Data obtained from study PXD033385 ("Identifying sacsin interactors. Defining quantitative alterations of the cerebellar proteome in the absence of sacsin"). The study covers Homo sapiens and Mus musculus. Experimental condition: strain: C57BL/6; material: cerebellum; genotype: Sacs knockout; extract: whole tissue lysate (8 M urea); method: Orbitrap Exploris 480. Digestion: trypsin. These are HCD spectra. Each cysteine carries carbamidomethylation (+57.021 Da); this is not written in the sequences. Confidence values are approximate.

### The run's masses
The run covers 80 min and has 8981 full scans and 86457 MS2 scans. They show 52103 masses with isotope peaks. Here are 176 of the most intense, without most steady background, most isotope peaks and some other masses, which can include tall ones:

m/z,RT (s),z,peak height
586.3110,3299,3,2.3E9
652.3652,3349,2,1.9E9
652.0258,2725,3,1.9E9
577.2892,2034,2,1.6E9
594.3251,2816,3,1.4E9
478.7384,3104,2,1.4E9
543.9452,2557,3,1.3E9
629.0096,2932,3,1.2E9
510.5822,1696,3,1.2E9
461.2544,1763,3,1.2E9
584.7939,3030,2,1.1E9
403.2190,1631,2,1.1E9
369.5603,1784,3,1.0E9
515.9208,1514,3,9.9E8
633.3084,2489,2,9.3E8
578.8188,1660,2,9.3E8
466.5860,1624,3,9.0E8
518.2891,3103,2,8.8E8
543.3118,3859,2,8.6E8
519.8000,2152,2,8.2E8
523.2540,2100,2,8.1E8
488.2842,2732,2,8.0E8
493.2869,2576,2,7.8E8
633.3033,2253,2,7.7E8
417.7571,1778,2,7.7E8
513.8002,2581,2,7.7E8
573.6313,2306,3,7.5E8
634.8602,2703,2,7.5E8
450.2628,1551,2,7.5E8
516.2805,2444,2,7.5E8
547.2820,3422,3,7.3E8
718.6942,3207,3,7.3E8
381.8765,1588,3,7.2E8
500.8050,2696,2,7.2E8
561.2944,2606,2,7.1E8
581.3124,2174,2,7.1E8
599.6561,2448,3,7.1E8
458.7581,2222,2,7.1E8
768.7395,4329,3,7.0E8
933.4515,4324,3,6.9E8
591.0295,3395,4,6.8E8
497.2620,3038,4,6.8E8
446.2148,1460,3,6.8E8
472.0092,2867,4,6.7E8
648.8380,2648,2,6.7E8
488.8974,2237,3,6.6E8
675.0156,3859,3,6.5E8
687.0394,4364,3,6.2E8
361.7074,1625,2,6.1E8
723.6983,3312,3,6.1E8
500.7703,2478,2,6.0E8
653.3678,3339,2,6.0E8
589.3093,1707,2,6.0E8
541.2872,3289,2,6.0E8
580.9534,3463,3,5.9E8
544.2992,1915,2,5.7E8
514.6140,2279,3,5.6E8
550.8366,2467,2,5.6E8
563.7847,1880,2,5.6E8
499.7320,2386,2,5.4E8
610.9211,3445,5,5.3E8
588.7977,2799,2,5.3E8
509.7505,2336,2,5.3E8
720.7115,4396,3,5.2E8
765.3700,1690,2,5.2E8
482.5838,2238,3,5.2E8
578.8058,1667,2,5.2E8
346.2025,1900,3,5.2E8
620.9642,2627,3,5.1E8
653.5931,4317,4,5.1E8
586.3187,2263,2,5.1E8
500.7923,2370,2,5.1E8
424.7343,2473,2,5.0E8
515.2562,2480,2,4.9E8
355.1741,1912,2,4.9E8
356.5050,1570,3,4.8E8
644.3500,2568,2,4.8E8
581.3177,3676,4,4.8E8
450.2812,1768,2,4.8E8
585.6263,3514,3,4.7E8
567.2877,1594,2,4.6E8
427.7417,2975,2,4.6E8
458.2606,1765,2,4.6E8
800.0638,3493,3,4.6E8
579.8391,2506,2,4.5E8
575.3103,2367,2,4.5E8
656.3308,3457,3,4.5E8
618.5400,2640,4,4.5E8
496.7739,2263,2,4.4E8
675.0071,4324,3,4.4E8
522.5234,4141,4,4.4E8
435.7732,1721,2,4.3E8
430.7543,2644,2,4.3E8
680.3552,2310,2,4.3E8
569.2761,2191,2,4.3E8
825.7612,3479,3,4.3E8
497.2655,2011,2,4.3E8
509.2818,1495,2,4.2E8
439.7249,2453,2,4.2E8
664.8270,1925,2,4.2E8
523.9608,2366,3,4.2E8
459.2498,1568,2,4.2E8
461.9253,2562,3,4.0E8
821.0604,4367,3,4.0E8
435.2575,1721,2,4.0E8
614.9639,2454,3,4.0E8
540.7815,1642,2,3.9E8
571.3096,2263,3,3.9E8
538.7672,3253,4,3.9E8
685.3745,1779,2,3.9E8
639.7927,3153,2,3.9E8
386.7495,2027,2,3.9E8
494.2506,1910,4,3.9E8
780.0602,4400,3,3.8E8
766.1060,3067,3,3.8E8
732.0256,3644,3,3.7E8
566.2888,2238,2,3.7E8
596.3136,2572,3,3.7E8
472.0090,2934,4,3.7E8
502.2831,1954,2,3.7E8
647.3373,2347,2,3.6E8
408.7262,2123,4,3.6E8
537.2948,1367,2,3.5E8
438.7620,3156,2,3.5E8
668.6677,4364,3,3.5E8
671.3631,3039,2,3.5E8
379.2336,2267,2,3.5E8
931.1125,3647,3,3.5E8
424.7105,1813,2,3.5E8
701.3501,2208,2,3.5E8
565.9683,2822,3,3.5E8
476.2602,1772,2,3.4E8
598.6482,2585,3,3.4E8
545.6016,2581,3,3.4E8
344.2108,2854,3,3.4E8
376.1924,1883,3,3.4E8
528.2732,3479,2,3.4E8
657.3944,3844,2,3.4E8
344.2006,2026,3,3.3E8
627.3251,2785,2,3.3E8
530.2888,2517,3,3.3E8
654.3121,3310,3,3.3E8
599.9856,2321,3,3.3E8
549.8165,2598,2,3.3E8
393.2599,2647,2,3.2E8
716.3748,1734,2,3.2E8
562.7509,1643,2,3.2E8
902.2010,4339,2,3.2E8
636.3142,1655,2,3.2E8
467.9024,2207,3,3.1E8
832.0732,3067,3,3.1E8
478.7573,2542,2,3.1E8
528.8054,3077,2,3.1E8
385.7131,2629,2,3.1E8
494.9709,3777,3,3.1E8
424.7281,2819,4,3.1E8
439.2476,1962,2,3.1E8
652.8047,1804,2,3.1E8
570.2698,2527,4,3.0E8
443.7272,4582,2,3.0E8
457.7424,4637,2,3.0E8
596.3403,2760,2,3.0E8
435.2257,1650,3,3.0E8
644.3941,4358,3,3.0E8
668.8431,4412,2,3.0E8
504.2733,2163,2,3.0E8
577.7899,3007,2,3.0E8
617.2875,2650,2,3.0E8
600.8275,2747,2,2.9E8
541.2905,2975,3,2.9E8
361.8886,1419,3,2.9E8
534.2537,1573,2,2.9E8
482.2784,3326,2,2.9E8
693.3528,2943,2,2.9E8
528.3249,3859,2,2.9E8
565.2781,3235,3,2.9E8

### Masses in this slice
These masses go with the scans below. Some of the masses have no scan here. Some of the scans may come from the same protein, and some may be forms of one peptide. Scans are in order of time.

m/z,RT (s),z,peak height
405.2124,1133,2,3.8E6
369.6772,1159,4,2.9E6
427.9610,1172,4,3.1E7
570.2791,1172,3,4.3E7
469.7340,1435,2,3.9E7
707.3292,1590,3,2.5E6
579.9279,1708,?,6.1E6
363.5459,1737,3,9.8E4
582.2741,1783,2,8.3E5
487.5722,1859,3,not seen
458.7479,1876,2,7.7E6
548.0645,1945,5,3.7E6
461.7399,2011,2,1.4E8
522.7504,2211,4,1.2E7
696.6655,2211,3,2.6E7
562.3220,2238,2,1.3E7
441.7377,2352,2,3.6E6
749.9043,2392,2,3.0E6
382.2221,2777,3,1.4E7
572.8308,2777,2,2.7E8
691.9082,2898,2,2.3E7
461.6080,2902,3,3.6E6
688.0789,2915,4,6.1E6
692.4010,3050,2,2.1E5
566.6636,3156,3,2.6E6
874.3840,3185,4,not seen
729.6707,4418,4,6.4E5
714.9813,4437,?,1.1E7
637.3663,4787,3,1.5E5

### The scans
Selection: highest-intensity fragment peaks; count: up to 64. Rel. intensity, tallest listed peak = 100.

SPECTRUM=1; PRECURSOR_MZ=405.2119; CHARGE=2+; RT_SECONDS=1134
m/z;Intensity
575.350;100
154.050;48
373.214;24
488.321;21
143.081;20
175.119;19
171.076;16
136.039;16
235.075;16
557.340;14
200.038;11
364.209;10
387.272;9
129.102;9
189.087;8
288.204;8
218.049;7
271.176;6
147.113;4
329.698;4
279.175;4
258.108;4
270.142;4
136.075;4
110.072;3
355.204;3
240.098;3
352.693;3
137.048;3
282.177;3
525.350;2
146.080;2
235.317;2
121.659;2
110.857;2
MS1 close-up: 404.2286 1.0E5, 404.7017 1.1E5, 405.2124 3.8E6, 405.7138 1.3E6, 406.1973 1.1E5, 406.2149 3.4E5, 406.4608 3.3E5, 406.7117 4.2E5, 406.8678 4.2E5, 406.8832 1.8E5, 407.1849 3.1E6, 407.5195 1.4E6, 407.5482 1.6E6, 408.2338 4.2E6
Leading candidate: SM(+15.99)STVIR
Probability: 99%
Peaks accounted for:
  171.08 b_2-CH4SO
  175.12 y_1
  189.09 internal ST
  235.08 b_2
  258.11 b_3-CH4SO
  271.18 y_2-NH3
  279.18 y_5-H2O^2
  288.20 y_2
  352.69 y_6-H2O^2
  373.21 p-CH4SO^2
  387.27 y_3
  488.32 y_4
  557.34 y_5-H2O
  575.35 y_5

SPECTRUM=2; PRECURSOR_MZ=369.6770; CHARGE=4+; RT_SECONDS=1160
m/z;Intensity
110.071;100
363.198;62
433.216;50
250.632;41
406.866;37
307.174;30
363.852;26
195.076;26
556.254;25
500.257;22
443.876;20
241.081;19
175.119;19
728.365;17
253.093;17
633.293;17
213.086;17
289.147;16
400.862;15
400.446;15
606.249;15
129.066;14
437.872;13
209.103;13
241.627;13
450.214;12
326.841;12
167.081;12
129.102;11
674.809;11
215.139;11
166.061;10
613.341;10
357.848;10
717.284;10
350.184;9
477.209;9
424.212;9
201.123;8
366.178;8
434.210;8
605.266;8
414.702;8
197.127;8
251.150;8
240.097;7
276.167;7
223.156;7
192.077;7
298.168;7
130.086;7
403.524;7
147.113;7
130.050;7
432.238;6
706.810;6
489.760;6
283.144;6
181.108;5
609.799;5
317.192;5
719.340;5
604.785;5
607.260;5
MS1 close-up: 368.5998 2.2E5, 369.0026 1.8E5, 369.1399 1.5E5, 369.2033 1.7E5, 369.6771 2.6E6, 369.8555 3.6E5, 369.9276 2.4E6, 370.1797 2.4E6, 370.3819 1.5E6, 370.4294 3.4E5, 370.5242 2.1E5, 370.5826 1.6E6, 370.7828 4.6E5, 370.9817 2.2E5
Leading candidate: EEQE(-18.01)LHDIHSTR
Probability: 35%
Also possible: EE(-18.01)QELHDIHSTR 25%; E(-18.01)EQELHDIHSTR 25%
Too few site-determining ions to place the modification firmly.
Peaks accounted for, taking the likeliest candidate:
  110.07 immonium H
  175.12 y_1
  223.16 internal LH-CO
  240.10 internal QE(-18.01)
  241.08 b_2-H2O
  241.63 y_4-H2O^2
  250.63 y_4^2
  251.15 internal LH
  253.09 internal HD
  276.17 y_2
  289.15 y_7^3
  298.17 y_5-H2O^2
  307.17 y_5^2
  326.84 y_8^3
  363.20 y_3
  363.85 y_9^3
  366.18 internal LHD
  424.21 y_7-H2O^2
  433.22 y_7^2
  477.21 internal E(-18.01)LHD
  489.76 y_8^2
  500.26 y_4
  613.34 y_5
  728.37 y_6

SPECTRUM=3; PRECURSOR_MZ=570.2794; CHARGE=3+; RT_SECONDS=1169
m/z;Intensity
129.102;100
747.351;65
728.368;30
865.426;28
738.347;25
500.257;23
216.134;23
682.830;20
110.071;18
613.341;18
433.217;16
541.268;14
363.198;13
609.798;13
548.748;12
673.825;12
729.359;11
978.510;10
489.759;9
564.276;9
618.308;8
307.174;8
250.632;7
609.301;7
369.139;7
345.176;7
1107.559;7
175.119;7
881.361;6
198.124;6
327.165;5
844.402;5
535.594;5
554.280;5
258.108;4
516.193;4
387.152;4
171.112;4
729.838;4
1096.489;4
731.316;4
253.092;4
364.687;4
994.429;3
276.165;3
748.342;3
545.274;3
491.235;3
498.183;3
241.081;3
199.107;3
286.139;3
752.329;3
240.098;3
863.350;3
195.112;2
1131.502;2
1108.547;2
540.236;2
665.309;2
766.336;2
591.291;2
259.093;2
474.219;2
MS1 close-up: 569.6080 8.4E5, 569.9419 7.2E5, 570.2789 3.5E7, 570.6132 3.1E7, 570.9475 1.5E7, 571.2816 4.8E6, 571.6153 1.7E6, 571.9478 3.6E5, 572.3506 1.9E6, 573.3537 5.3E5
Leading candidate: SKEEQELHDIHSTR
Probability: 99%
Peaks accounted for:
  110.07 immonium H
  175.12 y_1
  198.12 b_2-H2O
  199.11 b_2-NH3
  216.13 b_2
  240.10 internal EQ-H2O
  241.08 internal EE-H2O
  250.63 y_4^2
  253.09 internal HD
  258.11 internal EQ
  259.09 internal EE
  276.17 y_2
  307.17 y_5^2
  327.17 b_3-H2O
  345.18 b_3
  363.20 y_3
  364.69 y_6^2
  369.14 internal EEQ-H2O
  387.15 internal EEQ
  433.22 y_7^2
  474.22 b_4
  489.76 y_8^2
  491.24 b_8^2
  500.26 y_4
  516.19 internal EEQE
  540.24 b_9-NH3^2
  541.27 y_13^3
  545.27 y_9-H2O^2
  548.75 b_9^2
  554.28 y_9^2
  564.28 p-H2O^3
  609.30 y_10-H2O^2
  609.80 y_10-NH3^2
  613.34 y_5
  618.31 y_10^2
  665.31 b_11-NH3^2
  673.83 b_11^2
  682.83 y_11^2
  728.37 y_6
  731.32 b_6
  738.35 y_12-H2O^2
  747.35 y_12^2
  844.40 b_7
  865.43 y_7
  978.51 y_8
  1096.49 b_9
  1107.56 y_9

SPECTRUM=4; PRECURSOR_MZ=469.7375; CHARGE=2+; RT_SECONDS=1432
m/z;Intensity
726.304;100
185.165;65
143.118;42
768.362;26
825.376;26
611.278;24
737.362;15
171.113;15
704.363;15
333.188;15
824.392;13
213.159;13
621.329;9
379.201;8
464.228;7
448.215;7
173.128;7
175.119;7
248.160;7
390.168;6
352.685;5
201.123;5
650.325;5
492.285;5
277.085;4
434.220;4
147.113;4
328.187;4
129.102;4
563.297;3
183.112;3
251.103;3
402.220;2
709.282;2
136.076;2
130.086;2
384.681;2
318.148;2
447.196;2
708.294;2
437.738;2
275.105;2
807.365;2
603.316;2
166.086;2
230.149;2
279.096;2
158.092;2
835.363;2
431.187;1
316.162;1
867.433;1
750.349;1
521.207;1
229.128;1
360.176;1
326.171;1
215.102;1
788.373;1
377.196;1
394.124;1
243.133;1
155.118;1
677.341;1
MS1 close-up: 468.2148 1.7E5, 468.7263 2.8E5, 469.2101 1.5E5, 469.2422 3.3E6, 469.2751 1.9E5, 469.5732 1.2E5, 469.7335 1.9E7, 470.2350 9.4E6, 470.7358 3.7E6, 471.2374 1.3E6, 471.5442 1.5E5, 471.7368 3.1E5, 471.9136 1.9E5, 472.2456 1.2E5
Leading candidate: AVM(+15.99)EIMTK
Probability: 99%
Peaks accounted for:
  129.10 y_1-H2O
  130.09 y_1-NH3
  143.12 a_2
  147.11 y_1
  171.11 b_2
  230.15 y_2-H2O
  248.16 y_2
  318.15 b_3
  352.69 y_6-CH4SO^2
  379.20 y_3
  384.68 y_6^2
  390.17 internal M(+15.99)EI
  402.22 y_7-CH4SO^2
  434.22 y_7^2
  437.74 p-CH4SO^2
  492.29 y_4
  521.21 internal M(+15.99)EIM
  603.32 y_5-H2O
  621.33 y_5
  704.36 y_6-CH4SO
  750.35 y_6-H2O
  768.36 y_6
  867.43 y_7

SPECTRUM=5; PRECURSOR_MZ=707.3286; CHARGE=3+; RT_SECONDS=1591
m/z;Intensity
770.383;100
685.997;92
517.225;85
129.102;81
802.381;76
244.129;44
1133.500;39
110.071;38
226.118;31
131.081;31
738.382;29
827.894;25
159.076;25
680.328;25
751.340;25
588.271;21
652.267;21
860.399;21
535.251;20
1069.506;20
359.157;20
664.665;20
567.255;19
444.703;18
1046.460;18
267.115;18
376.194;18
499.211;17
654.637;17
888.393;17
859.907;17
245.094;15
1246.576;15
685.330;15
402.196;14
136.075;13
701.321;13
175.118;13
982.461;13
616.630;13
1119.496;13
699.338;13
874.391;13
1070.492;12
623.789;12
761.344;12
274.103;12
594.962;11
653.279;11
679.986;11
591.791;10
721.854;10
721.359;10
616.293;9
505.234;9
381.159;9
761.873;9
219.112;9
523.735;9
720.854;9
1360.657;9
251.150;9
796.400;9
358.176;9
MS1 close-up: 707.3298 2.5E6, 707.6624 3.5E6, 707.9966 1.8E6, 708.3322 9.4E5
Leading candidate: SADKDPM(+15.99)LLSGTHVM(+15.99)EGSGR
Probability: 99%
Peaks accounted for:
  110.07 immonium H
  131.08 a_2
  159.08 b_2
  175.12 y_1
  244.13 internal DK
  245.09 internal PM(+15.99)
  274.10 b_3
  358.18 internal PM(+15.99)L
  359.16 internal DKD
  376.19 y_4
  381.16 b_7^2
  402.20 b_4
  444.70 y_8^2
  499.21 b_5-H2O
  505.23 y_5
  517.23 b_5
  523.74 y_10^2
  535.25 y_11-CH4SO^2
  567.26 y_11^2
  588.27 y_6-CH4SO
  591.79 y_12-CH4SO^2
  616.29 y_17^3
  616.63 y_17^3+i
  623.79 y_12^2
  652.27 y_6
  654.64 y_18^3
  680.33 y_13^2
  685.33 b_13^2
  686.00 p-CH4SO^3
  701.32 p-H2O^3
  751.34 y_7
  770.38 y_15-CH4SO^2
  802.38 y_15^2
  827.89 y_16-CH4SO^2
  859.91 y_16^2
  874.39 b_8
  888.39 y_8
  982.46 y_10-CH4SO
  1046.46 y_10
  1133.50 y_11
  1246.58 y_12

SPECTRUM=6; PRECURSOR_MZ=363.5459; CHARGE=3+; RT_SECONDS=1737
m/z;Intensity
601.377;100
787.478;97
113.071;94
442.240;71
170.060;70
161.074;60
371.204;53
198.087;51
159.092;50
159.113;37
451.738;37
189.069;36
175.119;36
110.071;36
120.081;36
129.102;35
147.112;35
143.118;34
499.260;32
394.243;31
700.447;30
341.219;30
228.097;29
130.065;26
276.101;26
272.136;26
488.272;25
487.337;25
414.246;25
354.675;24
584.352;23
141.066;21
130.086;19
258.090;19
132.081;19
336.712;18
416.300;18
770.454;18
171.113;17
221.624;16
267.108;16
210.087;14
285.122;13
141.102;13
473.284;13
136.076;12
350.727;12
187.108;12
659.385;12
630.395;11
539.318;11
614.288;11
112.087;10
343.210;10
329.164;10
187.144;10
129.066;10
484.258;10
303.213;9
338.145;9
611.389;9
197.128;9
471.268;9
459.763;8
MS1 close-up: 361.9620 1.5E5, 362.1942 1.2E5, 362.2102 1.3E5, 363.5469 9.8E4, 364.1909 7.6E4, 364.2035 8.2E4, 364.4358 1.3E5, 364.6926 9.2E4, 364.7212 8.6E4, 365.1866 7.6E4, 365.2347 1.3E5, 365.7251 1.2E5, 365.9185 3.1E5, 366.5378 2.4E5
Leading candidate: IGMSVNAIRK
Probability: 50%
Also possible: IGMSVNALRK 50%
Leucine and isoleucine cannot be told apart here.
Peaks accounted for, taking the likeliest candidate:
  112.09 immonium R-NH3
  129.10 y_1-H2O
  130.09 y_1-NH3
  143.12 a_2
  147.11 y_1
  171.11 b_2
  258.09 internal GMS-H2O
  276.10 internal GMS
  303.21 y_2
  350.73 y_6^2
  394.24 y_7^2
  416.30 y_3
  459.76 y_8^2
  487.34 y_4
  488.27 y_9^2
  584.35 y_5-NH3
  601.38 y_5
  700.45 y_6
  770.45 y_7-NH3
  787.48 y_7

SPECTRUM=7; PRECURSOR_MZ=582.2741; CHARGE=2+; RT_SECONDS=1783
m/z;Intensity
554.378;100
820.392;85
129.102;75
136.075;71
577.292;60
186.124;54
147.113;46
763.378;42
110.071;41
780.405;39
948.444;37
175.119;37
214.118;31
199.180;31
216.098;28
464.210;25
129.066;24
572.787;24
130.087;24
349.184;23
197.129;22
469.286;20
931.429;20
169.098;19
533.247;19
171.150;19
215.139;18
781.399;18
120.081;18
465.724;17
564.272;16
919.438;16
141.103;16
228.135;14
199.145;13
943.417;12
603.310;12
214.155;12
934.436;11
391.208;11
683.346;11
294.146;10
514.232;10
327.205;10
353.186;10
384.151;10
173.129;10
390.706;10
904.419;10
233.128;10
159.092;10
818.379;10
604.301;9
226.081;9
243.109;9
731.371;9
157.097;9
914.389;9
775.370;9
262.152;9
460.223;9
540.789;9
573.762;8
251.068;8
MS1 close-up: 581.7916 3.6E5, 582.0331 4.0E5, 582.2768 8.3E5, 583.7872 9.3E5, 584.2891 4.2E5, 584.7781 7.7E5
Leading candidate: TNQGWLDSSR
Probability: 99%
Peaks accounted for:
  159.09 immonium W
  175.12 y_1
  216.10 b_2
  262.15 y_2
  349.18 y_3
  384.15 b_4-NH3
  464.21 y_4
  465.72 y_8-H2O^2
  573.76 p-NH3^2
  577.29 y_5
  763.38 y_6
  820.39 y_7
  931.43 y_8-NH3
  948.44 y_8

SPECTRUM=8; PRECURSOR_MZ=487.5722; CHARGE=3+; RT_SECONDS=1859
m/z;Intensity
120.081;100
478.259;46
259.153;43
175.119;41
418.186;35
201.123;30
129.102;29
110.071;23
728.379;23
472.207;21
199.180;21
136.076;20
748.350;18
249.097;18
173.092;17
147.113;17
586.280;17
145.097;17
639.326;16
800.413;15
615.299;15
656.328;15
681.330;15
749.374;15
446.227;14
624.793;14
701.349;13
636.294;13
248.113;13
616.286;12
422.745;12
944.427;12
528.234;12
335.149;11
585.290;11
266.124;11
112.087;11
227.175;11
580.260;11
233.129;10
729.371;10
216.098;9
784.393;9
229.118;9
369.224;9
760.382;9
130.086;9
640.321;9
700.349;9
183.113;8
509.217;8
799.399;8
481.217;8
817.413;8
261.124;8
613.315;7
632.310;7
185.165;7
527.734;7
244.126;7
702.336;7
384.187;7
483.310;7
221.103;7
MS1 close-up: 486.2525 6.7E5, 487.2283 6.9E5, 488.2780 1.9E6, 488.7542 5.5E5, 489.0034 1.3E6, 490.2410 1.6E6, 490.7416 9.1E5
Leading candidate: GISLEDLM(+15.99)QAPDR
Probability: 25%
Also possible: another sequence or form 75%
Peaks accounted for:
  112.09 immonium R-NH3
  175.12 y_1
  221.10 y_4-NH3^2
  472.21 y_8-H2O^2
  481.22 y_8^2
  586.28 y_5
  615.30 b_6
  702.34 y_12^2
  728.38 b_7
  944.43 y_8-NH3

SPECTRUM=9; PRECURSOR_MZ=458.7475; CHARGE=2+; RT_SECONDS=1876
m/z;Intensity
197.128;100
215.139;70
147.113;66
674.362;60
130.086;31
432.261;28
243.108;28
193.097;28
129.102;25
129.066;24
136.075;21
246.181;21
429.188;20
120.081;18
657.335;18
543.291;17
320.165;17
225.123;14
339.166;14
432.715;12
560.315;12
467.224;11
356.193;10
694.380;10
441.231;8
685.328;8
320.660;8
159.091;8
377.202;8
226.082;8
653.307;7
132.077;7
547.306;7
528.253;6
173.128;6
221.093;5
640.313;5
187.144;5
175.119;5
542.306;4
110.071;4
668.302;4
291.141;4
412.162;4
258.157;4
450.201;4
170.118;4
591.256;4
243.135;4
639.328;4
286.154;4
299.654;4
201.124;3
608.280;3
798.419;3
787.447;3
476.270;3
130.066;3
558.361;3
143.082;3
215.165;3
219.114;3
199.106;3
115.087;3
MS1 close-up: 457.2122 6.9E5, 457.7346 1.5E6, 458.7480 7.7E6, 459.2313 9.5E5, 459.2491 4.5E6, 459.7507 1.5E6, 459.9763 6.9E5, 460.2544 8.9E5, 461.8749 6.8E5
Leading candidate: EINQWVK
Probability: 99%
Peaks accounted for:
  129.10 y_1-H2O
  130.09 y_1-NH3
  147.11 y_1
  159.09 immonium W
  215.14 a_2
  225.12 b_2-H2O
  243.11 internal NQ
  243.14 b_2
  246.18 y_2
  286.15 internal WV
  339.17 b_3-H2O
  356.19 internal INQ
  429.19 internal NQW
  432.26 y_3
  467.22 b_4-H2O
  528.25 internal NQWV
  542.31 y_4-H2O
  543.29 y_4-NH3
  560.32 y_4
  653.31 b_5-H2O
  657.34 y_5-NH3
  674.36 y_5
  787.45 y_6

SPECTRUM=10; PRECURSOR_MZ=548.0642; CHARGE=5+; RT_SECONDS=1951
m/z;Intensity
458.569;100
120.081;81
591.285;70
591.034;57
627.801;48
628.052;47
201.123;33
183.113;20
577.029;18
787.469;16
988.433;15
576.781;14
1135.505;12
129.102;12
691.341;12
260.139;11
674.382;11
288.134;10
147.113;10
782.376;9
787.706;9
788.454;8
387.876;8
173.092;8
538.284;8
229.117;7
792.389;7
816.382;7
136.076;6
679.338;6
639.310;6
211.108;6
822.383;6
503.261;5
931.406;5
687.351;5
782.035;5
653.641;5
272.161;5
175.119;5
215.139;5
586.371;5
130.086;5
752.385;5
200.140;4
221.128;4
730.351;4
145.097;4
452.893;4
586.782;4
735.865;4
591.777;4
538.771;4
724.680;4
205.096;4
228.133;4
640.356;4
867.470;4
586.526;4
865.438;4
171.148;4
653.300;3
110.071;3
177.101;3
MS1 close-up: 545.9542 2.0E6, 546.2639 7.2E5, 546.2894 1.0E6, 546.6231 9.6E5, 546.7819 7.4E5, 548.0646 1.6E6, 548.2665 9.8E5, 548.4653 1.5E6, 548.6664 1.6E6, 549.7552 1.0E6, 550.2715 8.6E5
Leading candidate: unidentified

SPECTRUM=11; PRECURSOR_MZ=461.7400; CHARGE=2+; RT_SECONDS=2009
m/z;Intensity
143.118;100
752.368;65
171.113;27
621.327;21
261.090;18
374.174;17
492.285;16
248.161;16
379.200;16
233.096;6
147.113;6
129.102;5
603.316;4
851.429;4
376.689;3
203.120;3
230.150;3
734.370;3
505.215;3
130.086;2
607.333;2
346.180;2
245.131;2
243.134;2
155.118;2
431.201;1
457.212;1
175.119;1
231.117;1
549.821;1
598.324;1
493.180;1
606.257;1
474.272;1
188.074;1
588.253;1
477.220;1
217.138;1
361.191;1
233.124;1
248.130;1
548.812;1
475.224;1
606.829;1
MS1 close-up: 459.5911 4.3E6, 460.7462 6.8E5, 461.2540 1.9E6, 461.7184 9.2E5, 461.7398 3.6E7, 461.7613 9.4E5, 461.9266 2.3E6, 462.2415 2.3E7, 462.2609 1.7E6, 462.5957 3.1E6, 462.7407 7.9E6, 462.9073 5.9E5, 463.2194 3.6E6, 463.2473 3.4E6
Against scan 4, the neutral mass is about 16.00 Da lighter. The peaks in common include that scan's b_2, y_1, y_2, y_3, y_4 and y_5. Moved by the same mass, divided by the ion's charge: that scan's y_6 to 752.37, y_6^2 to 376.69, y_7 to 851.43.
Leading candidate: AVMEIMTK
Probability: 99%
Peaks accounted for:
  129.10 y_1-H2O
  130.09 y_1-NH3
  143.12 a_2
  147.11 y_1
  171.11 b_2
  203.12 internal VM-CO
  217.14 internal IM-CO
  230.15 y_2-H2O
  231.12 internal VM
  233.10 internal MT
  243.13 internal EI
  245.13 internal IM
  248.16 y_2
  261.09 internal ME
  346.18 internal IMT
  361.19 y_3-H2O
  374.17 internal MEI
  376.69 y_6^2
  379.20 y_3
  474.27 y_4-H2O
  475.22 internal EIMT
  492.29 y_4
  505.22 internal MEIM
  603.32 y_5-H2O
  621.33 y_5
  752.37 y_6
  851.43 y_7

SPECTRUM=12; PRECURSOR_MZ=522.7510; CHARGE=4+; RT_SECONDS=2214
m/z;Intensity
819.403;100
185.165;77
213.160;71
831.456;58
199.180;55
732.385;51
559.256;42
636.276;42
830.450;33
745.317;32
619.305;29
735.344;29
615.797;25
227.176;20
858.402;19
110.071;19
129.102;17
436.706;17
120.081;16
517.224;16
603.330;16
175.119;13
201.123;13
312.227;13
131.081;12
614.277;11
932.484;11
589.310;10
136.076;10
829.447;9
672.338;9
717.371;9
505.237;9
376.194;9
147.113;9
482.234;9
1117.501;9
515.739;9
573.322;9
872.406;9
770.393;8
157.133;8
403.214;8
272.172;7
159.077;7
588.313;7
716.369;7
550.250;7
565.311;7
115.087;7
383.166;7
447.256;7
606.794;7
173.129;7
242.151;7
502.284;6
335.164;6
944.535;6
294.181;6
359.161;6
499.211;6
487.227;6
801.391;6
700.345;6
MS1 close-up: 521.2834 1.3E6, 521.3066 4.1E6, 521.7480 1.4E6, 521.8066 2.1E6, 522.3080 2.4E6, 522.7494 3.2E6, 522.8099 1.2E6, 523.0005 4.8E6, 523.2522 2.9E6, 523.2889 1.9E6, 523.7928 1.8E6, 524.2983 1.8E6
Against scan 5, this peptide measures about 31.99 Da lighter. Recurring here: that scan's b_2, b_5, y_1, y_4 and y_5.
Leading candidate: SADKDPMLLSGTHVMEGSGR
Probability: 99%
Peaks accounted for:
  110.07 immonium H
  131.08 a_2
  159.08 b_2
  175.12 y_1
  376.19 y_4
  383.17 internal SGTH
  436.71 y_8^2
  487.23 y_9^2
  499.21 b_5-H2O
  505.24 y_5
  515.74 y_10^2
  517.22 b_5
  550.25 y_11-H2O^2
  559.26 y_11^2
  606.79 y_12-H2O^2
  614.28 b_6
  615.80 y_12^2
  636.28 y_6
  672.34 y_13^2
  735.34 y_7
  745.32 b_7
  858.40 b_8
  872.41 y_8
  1117.50 y_11
Probable second peptide in the scan: LLSETVMPR (2+), giving b_2 227.18, y_2 272.17, y_3 403.21, y_5 603.33, y_7 819.40, y_8 932.48

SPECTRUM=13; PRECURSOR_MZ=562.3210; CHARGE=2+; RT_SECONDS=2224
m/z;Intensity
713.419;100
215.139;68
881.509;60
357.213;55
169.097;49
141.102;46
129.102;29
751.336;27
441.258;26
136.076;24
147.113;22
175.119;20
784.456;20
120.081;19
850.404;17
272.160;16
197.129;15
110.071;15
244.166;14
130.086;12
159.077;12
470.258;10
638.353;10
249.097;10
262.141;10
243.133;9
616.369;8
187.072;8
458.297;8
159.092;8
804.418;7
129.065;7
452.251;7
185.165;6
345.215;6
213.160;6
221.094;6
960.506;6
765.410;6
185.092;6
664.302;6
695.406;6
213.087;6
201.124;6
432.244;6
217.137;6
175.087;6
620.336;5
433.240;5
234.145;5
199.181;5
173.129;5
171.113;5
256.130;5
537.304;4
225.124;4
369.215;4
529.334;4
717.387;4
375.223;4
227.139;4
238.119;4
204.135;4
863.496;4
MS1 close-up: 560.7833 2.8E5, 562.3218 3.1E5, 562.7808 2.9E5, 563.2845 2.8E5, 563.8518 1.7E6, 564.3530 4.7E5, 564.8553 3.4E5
Leading candidate: EIPAPSALTPK
Probability: 99%
Peaks accounted for:
  129.10 y_1-H2O
  130.09 y_1-NH3
  141.10 internal PA-CO
  147.11 y_1
  159.08 internal SA
  169.10 internal PA
  185.09 internal PS
  215.14 a_2
  225.12 b_2-H2O
  227.14 y_2-NH3
  238.12 internal APS-H2O
  243.13 b_2
  244.17 y_2
  256.13 internal APS
  272.16 internal SAL
  345.22 y_3
  357.21 y_7^2
  369.22 internal PSAL
  441.26 y_9^2
  458.30 y_4
  470.26 internal PSALT
  529.33 y_5
  537.30 internal PAPSAL
  616.37 y_6
  695.41 y_7-H2O
  713.42 y_7
  784.46 y_8
  863.50 y_9-H2O
  881.51 y_9

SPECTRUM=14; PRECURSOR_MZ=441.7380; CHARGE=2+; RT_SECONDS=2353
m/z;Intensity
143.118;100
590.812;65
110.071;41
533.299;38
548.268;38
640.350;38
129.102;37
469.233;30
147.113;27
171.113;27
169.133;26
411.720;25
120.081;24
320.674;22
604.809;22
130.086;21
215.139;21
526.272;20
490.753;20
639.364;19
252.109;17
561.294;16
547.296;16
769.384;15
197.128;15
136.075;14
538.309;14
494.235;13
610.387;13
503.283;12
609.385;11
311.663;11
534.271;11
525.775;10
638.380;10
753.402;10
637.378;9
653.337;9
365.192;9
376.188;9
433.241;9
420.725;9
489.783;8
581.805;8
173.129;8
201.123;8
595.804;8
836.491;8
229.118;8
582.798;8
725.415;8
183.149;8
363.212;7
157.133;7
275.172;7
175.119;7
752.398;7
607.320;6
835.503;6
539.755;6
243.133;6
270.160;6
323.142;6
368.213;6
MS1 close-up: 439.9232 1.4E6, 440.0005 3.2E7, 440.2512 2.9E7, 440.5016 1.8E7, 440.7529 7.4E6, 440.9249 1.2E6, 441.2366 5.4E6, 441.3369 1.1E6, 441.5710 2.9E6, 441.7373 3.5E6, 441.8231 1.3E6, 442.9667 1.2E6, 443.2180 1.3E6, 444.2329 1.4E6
Leading candidate: LEHNLEK
Probability: 99%
Peaks accounted for:
  110.07 immonium H
  129.10 y_1-H2O
  130.09 y_1-NH3
  147.11 y_1
  215.14 a_2
  243.13 b_2
  320.67 y_5^2
  365.19 internal HNL
  376.19 y_6-H2O^2
  494.24 b_4
  503.28 y_4
  607.32 b_5
  769.38 y_6

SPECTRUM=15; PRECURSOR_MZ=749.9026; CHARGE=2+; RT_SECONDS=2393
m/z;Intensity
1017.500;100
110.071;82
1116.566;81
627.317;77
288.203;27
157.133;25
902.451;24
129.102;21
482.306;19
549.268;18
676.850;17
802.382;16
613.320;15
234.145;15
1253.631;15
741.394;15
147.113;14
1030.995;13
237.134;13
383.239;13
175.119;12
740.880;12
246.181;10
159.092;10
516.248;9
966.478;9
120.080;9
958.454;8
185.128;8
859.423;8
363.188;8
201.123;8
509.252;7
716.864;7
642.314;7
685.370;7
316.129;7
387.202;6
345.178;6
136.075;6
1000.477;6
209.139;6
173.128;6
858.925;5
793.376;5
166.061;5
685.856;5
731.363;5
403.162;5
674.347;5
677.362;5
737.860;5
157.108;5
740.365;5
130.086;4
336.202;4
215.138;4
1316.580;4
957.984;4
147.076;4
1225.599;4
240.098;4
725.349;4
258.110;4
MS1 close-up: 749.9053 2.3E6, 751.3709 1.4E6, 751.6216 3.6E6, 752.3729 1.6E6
Leading candidate: RENLEFIDVHVK
Probability: 90%
Peaks accounted for:
  110.07 immonium H
  120.08 immonium F
  129.10 y_1-H2O
  130.09 y_1-NH3
  147.11 y_1
  209.14 internal VH-CO
  237.13 internal VH
  246.18 y_2
  336.20 internal VHV
  383.24 y_3
  482.31 y_4
  509.25 b_8^2
  627.32 b_10^2
  642.31 b_5
  676.85 b_11^2
  741.39 p-NH3^2
  1000.48 b_8-NH3
  1017.50 b_8
  1116.57 b_9
  1253.63 b_10

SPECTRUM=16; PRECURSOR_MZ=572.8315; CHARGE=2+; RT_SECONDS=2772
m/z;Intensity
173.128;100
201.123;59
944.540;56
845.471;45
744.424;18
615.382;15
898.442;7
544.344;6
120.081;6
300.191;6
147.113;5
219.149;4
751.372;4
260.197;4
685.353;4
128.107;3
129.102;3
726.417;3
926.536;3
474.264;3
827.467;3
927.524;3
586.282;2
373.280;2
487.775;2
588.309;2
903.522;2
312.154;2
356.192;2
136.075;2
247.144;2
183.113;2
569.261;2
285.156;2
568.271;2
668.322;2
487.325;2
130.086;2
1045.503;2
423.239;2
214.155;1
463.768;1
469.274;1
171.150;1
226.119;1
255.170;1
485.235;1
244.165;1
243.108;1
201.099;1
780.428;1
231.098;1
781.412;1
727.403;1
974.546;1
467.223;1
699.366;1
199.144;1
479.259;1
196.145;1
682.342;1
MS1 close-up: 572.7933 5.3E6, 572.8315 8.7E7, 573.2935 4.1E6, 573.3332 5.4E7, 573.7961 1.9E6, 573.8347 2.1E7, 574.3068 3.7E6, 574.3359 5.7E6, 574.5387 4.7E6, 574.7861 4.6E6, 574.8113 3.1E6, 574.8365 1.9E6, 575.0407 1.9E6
Leading candidate: TVVTEAGNLLK
Probability: 99%
Peaks accounted for:
  129.10 y_1-H2O
  130.09 y_1-NH3
  147.11 y_1
  171.15 internal VV-CO
  173.13 a_2
  183.11 b_2-H2O
  199.14 internal VV
  201.12 b_2
  231.10 internal TE
  243.11 internal AGN
  260.20 y_2
  285.16 internal GNL
  300.19 b_3
  356.19 internal AGNL
  373.28 y_3
  423.24 y_8^2
  463.77 y_9-H2O^2
  487.33 y_4
  544.34 y_5
  615.38 y_6
  726.42 y_7-H2O
  727.40 y_7-NH3
  744.42 y_7
  827.47 y_8-H2O
  845.47 y_8
  926.54 y_9-H2O
  944.54 y_9
Probable second peptide in the scan: VFFYNPTTR (2+), giving b_2 247.14, y_4 474.26, y_5 588.31, y_6 751.37, y_7 898.44, y_8 1045.50

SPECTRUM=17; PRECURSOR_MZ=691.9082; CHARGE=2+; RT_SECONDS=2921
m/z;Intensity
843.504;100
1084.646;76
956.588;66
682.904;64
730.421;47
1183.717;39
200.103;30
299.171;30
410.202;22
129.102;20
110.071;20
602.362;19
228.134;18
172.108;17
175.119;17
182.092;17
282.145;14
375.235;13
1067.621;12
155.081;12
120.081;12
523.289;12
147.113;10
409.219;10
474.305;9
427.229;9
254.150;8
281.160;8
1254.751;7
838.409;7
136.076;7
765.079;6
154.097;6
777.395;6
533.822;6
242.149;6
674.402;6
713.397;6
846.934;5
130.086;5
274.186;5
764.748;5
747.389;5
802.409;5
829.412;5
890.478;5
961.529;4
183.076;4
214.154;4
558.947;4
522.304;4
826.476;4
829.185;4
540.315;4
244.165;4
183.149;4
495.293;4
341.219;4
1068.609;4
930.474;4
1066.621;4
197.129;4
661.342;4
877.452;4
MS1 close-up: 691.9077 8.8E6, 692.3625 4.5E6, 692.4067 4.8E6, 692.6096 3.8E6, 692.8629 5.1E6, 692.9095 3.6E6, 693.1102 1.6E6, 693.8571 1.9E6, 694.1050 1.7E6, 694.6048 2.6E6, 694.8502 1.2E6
Leading candidate: QAVQILQQVTVR
Probability: 99%
Peaks accounted for:
  172.11 a_2
  175.12 y_1
  182.09 b_2-H2O
  183.08 b_2-NH3
  200.10 b_2
  214.15 internal QI-CO
  228.13 internal VQ
  242.15 internal QI
  274.19 y_2
  281.16 b_3-H2O
  282.15 b_3-NH3
  299.17 b_3
  341.22 internal VQI
  375.24 y_3
  409.22 b_4-H2O
  410.20 b_4-NH3
  427.23 b_4
  474.31 y_4
  522.30 b_5-H2O
  523.29 b_5-NH3
  533.82 y_9-H2O^2
  540.32 b_5
  602.36 y_5
  682.90 p-H2O^2
  713.40 y_6-NH3
  730.42 y_6
  826.48 y_7-NH3
  843.50 y_7
  956.59 y_8
  1067.62 y_9-NH3
  1084.65 y_9
  1183.72 y_10
  1254.75 y_11

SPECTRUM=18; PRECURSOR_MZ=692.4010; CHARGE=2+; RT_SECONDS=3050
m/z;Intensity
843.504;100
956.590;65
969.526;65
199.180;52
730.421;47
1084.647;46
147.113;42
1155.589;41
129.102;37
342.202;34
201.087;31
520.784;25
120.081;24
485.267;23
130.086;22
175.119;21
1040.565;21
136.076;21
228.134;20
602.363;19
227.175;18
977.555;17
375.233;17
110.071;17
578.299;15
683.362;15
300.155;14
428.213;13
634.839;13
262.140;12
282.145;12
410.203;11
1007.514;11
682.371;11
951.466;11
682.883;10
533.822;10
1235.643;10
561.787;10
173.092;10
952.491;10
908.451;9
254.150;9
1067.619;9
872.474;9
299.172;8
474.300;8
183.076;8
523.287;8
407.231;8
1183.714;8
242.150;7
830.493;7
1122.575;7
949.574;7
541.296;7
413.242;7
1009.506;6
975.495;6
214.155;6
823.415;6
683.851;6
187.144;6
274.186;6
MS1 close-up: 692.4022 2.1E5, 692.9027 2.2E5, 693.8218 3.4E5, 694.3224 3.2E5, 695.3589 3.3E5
Against scan 17, the neutral mass is about 0.99 Da heavier. The peaks in common include scan 17's y_3, y_4, y_5, y_6, y_7, y_8, y_9 and y_10. Moved by the same mass: scan 17's b_2 to 201.09, b_3 to 300.16, b_4 to 428.21, b_5 to 541.30.
Leading candidate: Q(+0.98)AVQILQQVTVR
Probability: 99%
Peaks accounted for:
  173.09 a_2
  175.12 y_1
  183.08 b_2-H2O
  201.09 b_2
  274.19 y_2
  282.15 b_3-H2O
  299.17 internal AVQ
  300.16 b_3
  375.23 y_3
  410.20 b_4-H2O
  428.21 b_4
  474.30 y_4
  523.29 b_5-H2O
  533.82 y_9-H2O^2
  541.30 b_5
  602.36 y_5
  730.42 y_6
  843.50 y_7
  956.59 y_8
  1067.62 y_9-NH3
  1084.65 y_9
  1183.71 y_10

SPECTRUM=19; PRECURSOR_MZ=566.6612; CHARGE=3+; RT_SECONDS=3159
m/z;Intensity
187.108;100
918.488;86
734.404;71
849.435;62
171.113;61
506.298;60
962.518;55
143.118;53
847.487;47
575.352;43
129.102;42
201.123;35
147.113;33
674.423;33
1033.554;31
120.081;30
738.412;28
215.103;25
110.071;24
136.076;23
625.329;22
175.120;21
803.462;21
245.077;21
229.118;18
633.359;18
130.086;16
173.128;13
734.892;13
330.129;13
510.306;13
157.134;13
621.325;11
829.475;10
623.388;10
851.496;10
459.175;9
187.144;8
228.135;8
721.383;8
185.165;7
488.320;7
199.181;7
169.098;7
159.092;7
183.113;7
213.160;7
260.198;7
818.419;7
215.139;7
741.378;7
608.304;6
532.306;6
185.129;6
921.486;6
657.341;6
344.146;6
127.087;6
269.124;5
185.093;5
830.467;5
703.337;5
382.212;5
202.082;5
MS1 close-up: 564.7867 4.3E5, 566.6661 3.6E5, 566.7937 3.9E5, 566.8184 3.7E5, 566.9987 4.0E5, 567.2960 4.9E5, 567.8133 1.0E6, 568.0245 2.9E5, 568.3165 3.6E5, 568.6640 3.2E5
Leading candidate: DIKPGNLLLTTNGTLK
Probability: 90%
Peaks accounted for:
  129.10 y_1-H2O
  130.09 y_1-NH3
  147.11 y_1
  201.12 a_2
  229.12 b_2
  260.20 y_2
  269.12 internal PGN
  532.31 y_5
  608.30 b_6-NH3
  625.33 b_6
  633.36 y_6
  721.38 b_7-NH3
  734.40 y_7
  738.41 b_7
  829.48 y_8-H2O
  830.47 y_8-NH3
  847.49 y_8
  851.50 b_8
Probable second peptide in the scan: DVDEVSSLLR (2+), giving y_1 175.12, b_2 215.10, b_3 330.13, b_4 459.18, y_4 488.32, y_5 575.35, y_6 674.42, y_7 803.46, y_8 918.49

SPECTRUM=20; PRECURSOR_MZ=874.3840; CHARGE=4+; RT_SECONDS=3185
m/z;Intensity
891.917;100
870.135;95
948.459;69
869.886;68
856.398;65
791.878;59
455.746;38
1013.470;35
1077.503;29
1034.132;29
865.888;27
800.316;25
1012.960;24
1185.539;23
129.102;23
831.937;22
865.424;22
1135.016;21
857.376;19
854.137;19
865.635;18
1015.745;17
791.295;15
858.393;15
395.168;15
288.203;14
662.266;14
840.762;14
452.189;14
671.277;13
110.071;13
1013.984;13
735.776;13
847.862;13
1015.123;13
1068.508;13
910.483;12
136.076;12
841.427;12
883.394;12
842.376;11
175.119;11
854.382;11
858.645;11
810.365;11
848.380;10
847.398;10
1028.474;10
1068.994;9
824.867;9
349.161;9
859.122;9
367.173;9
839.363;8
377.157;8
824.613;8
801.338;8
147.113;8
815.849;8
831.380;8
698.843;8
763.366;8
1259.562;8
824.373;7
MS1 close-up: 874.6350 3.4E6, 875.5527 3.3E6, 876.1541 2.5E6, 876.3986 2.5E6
Leading candidate: EAGHGPGKDEM(+15.99)TDEELAEGEEEIDHAERELR
Probability: 99%
Peaks accounted for:
  110.07 immonium H
  175.12 y_1
  288.20 y_2
  349.16 internal GHGP
  367.17 a_4
  377.16 b_4-H2O
  395.17 b_4
  452.19 b_5
  455.75 y_7^2
  662.27 b_13-H2O^2
  671.28 b_13^2
  698.84 y_11^2
  763.37 y_12^2
  791.88 y_13^2
  800.32 b_15^2
  824.37 y_29^4
  831.38 b_9-H2O
  847.40 y_14-H2O^2
  856.40 y_14^2
  858.39 p-CH4SO^4
  858.65 p-CH4SO^4+i
  869.89 p-H2O^4
  870.14 p-NH3^4
  891.92 y_15^2
  910.48 y_7
  948.46 y_16^2
  1015.12 y_26^3
  1034.13 y_27^3
  1068.99 y_18-NH3^2
  1077.50 y_18^2
  1135.02 y_19^2
  1185.54 y_20^2

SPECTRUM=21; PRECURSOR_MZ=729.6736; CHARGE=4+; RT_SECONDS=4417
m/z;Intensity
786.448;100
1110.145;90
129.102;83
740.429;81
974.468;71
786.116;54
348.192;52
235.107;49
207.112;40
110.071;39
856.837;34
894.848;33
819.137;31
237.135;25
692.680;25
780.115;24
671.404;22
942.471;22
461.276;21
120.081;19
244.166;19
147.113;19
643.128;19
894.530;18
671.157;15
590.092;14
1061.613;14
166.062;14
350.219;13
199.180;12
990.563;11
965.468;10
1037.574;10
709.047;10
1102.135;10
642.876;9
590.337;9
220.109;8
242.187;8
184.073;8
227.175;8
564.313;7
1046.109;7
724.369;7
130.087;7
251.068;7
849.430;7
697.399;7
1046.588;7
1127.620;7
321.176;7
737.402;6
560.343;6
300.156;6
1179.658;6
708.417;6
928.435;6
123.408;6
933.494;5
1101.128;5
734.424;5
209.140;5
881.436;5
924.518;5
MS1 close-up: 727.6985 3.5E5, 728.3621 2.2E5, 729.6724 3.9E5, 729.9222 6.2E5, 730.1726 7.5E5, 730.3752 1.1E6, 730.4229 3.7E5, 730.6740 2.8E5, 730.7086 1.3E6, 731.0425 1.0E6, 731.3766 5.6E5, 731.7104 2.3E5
Leading candidate: SFIIVHPSWFIRTILAVTRPFISSK
Probability: 90%
Peaks accounted for:
  110.07 immonium H
  120.08 immonium F
  129.10 y_1-H2O
  130.09 y_1-NH3
  147.11 y_1
  199.18 internal II-CO
  207.11 a_2
  209.14 internal VH-CO
  227.18 internal II
  235.11 b_2
  237.14 internal VH
  321.18 y_3
  348.19 b_3
  350.22 internal IVH
  461.28 b_4
  560.34 b_5
  642.88 y_22^4
  643.13 y_22^4+i
  697.40 b_6
  708.42 y_13-NH3^2
  740.43 y_19^3
  786.12 y_20^3
  786.45 y_20^3+i
  819.14 y_21^3
  856.84 y_22^3
  894.53 y_23^3
  894.85 b_23^3
  1061.61 y_18^2
  1101.13 y_19-H2O^2
  1110.15 y_19^2

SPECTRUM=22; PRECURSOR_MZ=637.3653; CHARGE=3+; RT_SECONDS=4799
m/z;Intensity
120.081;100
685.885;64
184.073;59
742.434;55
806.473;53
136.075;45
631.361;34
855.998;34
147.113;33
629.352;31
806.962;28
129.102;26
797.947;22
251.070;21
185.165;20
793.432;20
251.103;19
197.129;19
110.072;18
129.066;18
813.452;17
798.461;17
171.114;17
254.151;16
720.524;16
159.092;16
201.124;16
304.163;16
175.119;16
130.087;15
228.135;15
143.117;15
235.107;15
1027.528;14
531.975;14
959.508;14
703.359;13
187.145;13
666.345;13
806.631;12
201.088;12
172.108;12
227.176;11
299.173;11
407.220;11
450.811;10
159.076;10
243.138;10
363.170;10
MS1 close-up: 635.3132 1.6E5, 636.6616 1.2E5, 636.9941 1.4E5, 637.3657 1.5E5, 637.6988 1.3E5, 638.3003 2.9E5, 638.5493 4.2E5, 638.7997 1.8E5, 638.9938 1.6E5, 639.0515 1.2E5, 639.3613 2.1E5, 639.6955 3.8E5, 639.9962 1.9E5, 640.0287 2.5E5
Leading candidate: QAVQILQQVTVRLEER
Probability: 90%
Peaks accounted for:
  172.11 a_2
  175.12 y_1
  299.17 b_3
  304.16 y_2
  629.35 y_10^2
  631.36 p-H2O^3
  685.89 y_11^2
  742.43 y_12^2
  797.95 y_13-NH3^2
  806.47 y_13^2
  856.00 y_14^2

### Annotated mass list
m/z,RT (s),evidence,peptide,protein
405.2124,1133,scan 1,SM(+15.99)STVIR,Atp2b3 (or a close relative)
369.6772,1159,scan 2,EEQE(-18.01)LHDIHSTR (site uncertain),Gpm6a
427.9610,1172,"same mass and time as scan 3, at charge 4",SKEEQELHDIHSTR,Gpm6a
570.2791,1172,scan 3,SKEEQELHDIHSTR,Gpm6a
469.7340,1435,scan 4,AVM(+15.99)EIMTK,Sh3gl2
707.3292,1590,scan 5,SADKDPM(+15.99)LLSGTHVM(+15.99)EGSGR,Atp2b3
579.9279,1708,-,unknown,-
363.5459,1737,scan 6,IGMSVNAIRK (I or L uncertain),Tcea1
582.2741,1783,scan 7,TNQGWLDSSR,Fermt2
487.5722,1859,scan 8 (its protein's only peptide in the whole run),GISLEDLM(+15.99)QAPDR (only a guess),"Nlrp12, if the peptide is right (rests on one peptide)"
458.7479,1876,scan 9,EINQWVK,Serpinb1a (or a close relative)
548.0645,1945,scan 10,unknown,-
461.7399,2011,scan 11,AVMEIMTK,Sh3gl2
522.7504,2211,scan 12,SADKDPMLLSGTHVMEGSGR,Atp2b3
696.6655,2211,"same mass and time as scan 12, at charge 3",SADKDPMLLSGTHVMEGSGR,Atp2b3
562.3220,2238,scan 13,EIPAPSALTPK,Atp2b3
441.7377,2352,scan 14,LEHNLEK,Psap
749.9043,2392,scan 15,RENLEFIDVHVK,Serpinb1a
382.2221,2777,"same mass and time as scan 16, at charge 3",TVVTEAGNLLK,Psap
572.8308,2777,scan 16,TVVTEAGNLLK,Psap
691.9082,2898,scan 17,QAVQILQQVTVR,Sh3gl2
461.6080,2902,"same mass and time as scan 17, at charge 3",QAVQILQQVTVR,Sh3gl2
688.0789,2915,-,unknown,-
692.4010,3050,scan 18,Q(+0.98)AVQILQQVTVR,Sh3gl2
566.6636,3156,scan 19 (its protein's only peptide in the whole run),DIKPGNLLLTTNGTLK,Stk11 (rests on one peptide)
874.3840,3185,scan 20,EAGHGPGKDEM(+15.99)TDEELAEGEEEIDHAERELR,Atp2b3
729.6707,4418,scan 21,SFIIVHPSWFIRTILAVTRPFISSK,Prune2
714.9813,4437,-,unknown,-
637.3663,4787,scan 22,QAVQILQQVTVRLEER,Sh3gl2

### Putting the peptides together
- Scans 1, 5, 12, 13 and 20: 4 peptides of Calcium-transporting ATPase (Atp2b3, Q0VF55). These scans cover residues 254-273, 497-507, 582-588 and 1068-1098 of its 1220 residues. 1 of the peptides could also come from a close relative.
- Scans 2 and 3: 2 peptides of Neuronal membrane glycoprotein M6-a (Gpm6a, P35802). These scans cover residues 256-269 of its 278 residues.
- Scans 4, 11, 17, 18 and 22: 3 peptides of Endophilin-A1 (Sh3gl2, Q62420). These scans cover residues 46-53 and 228-243 of its 352 residues.
- Scans 9 and 15: 2 peptides of Leukocyte elastase inhibitor A (Serpinb1a, Q9D154). These scans cover residues 131-137 and 261-272 of its 379 residues. 1 of the peptides could also come from a close relative.
- Scans 14 and 16: 2 peptides of Prosaposin (Psap, Q61207). These scans cover residues 68-78 and 452-458 of its 557 residues.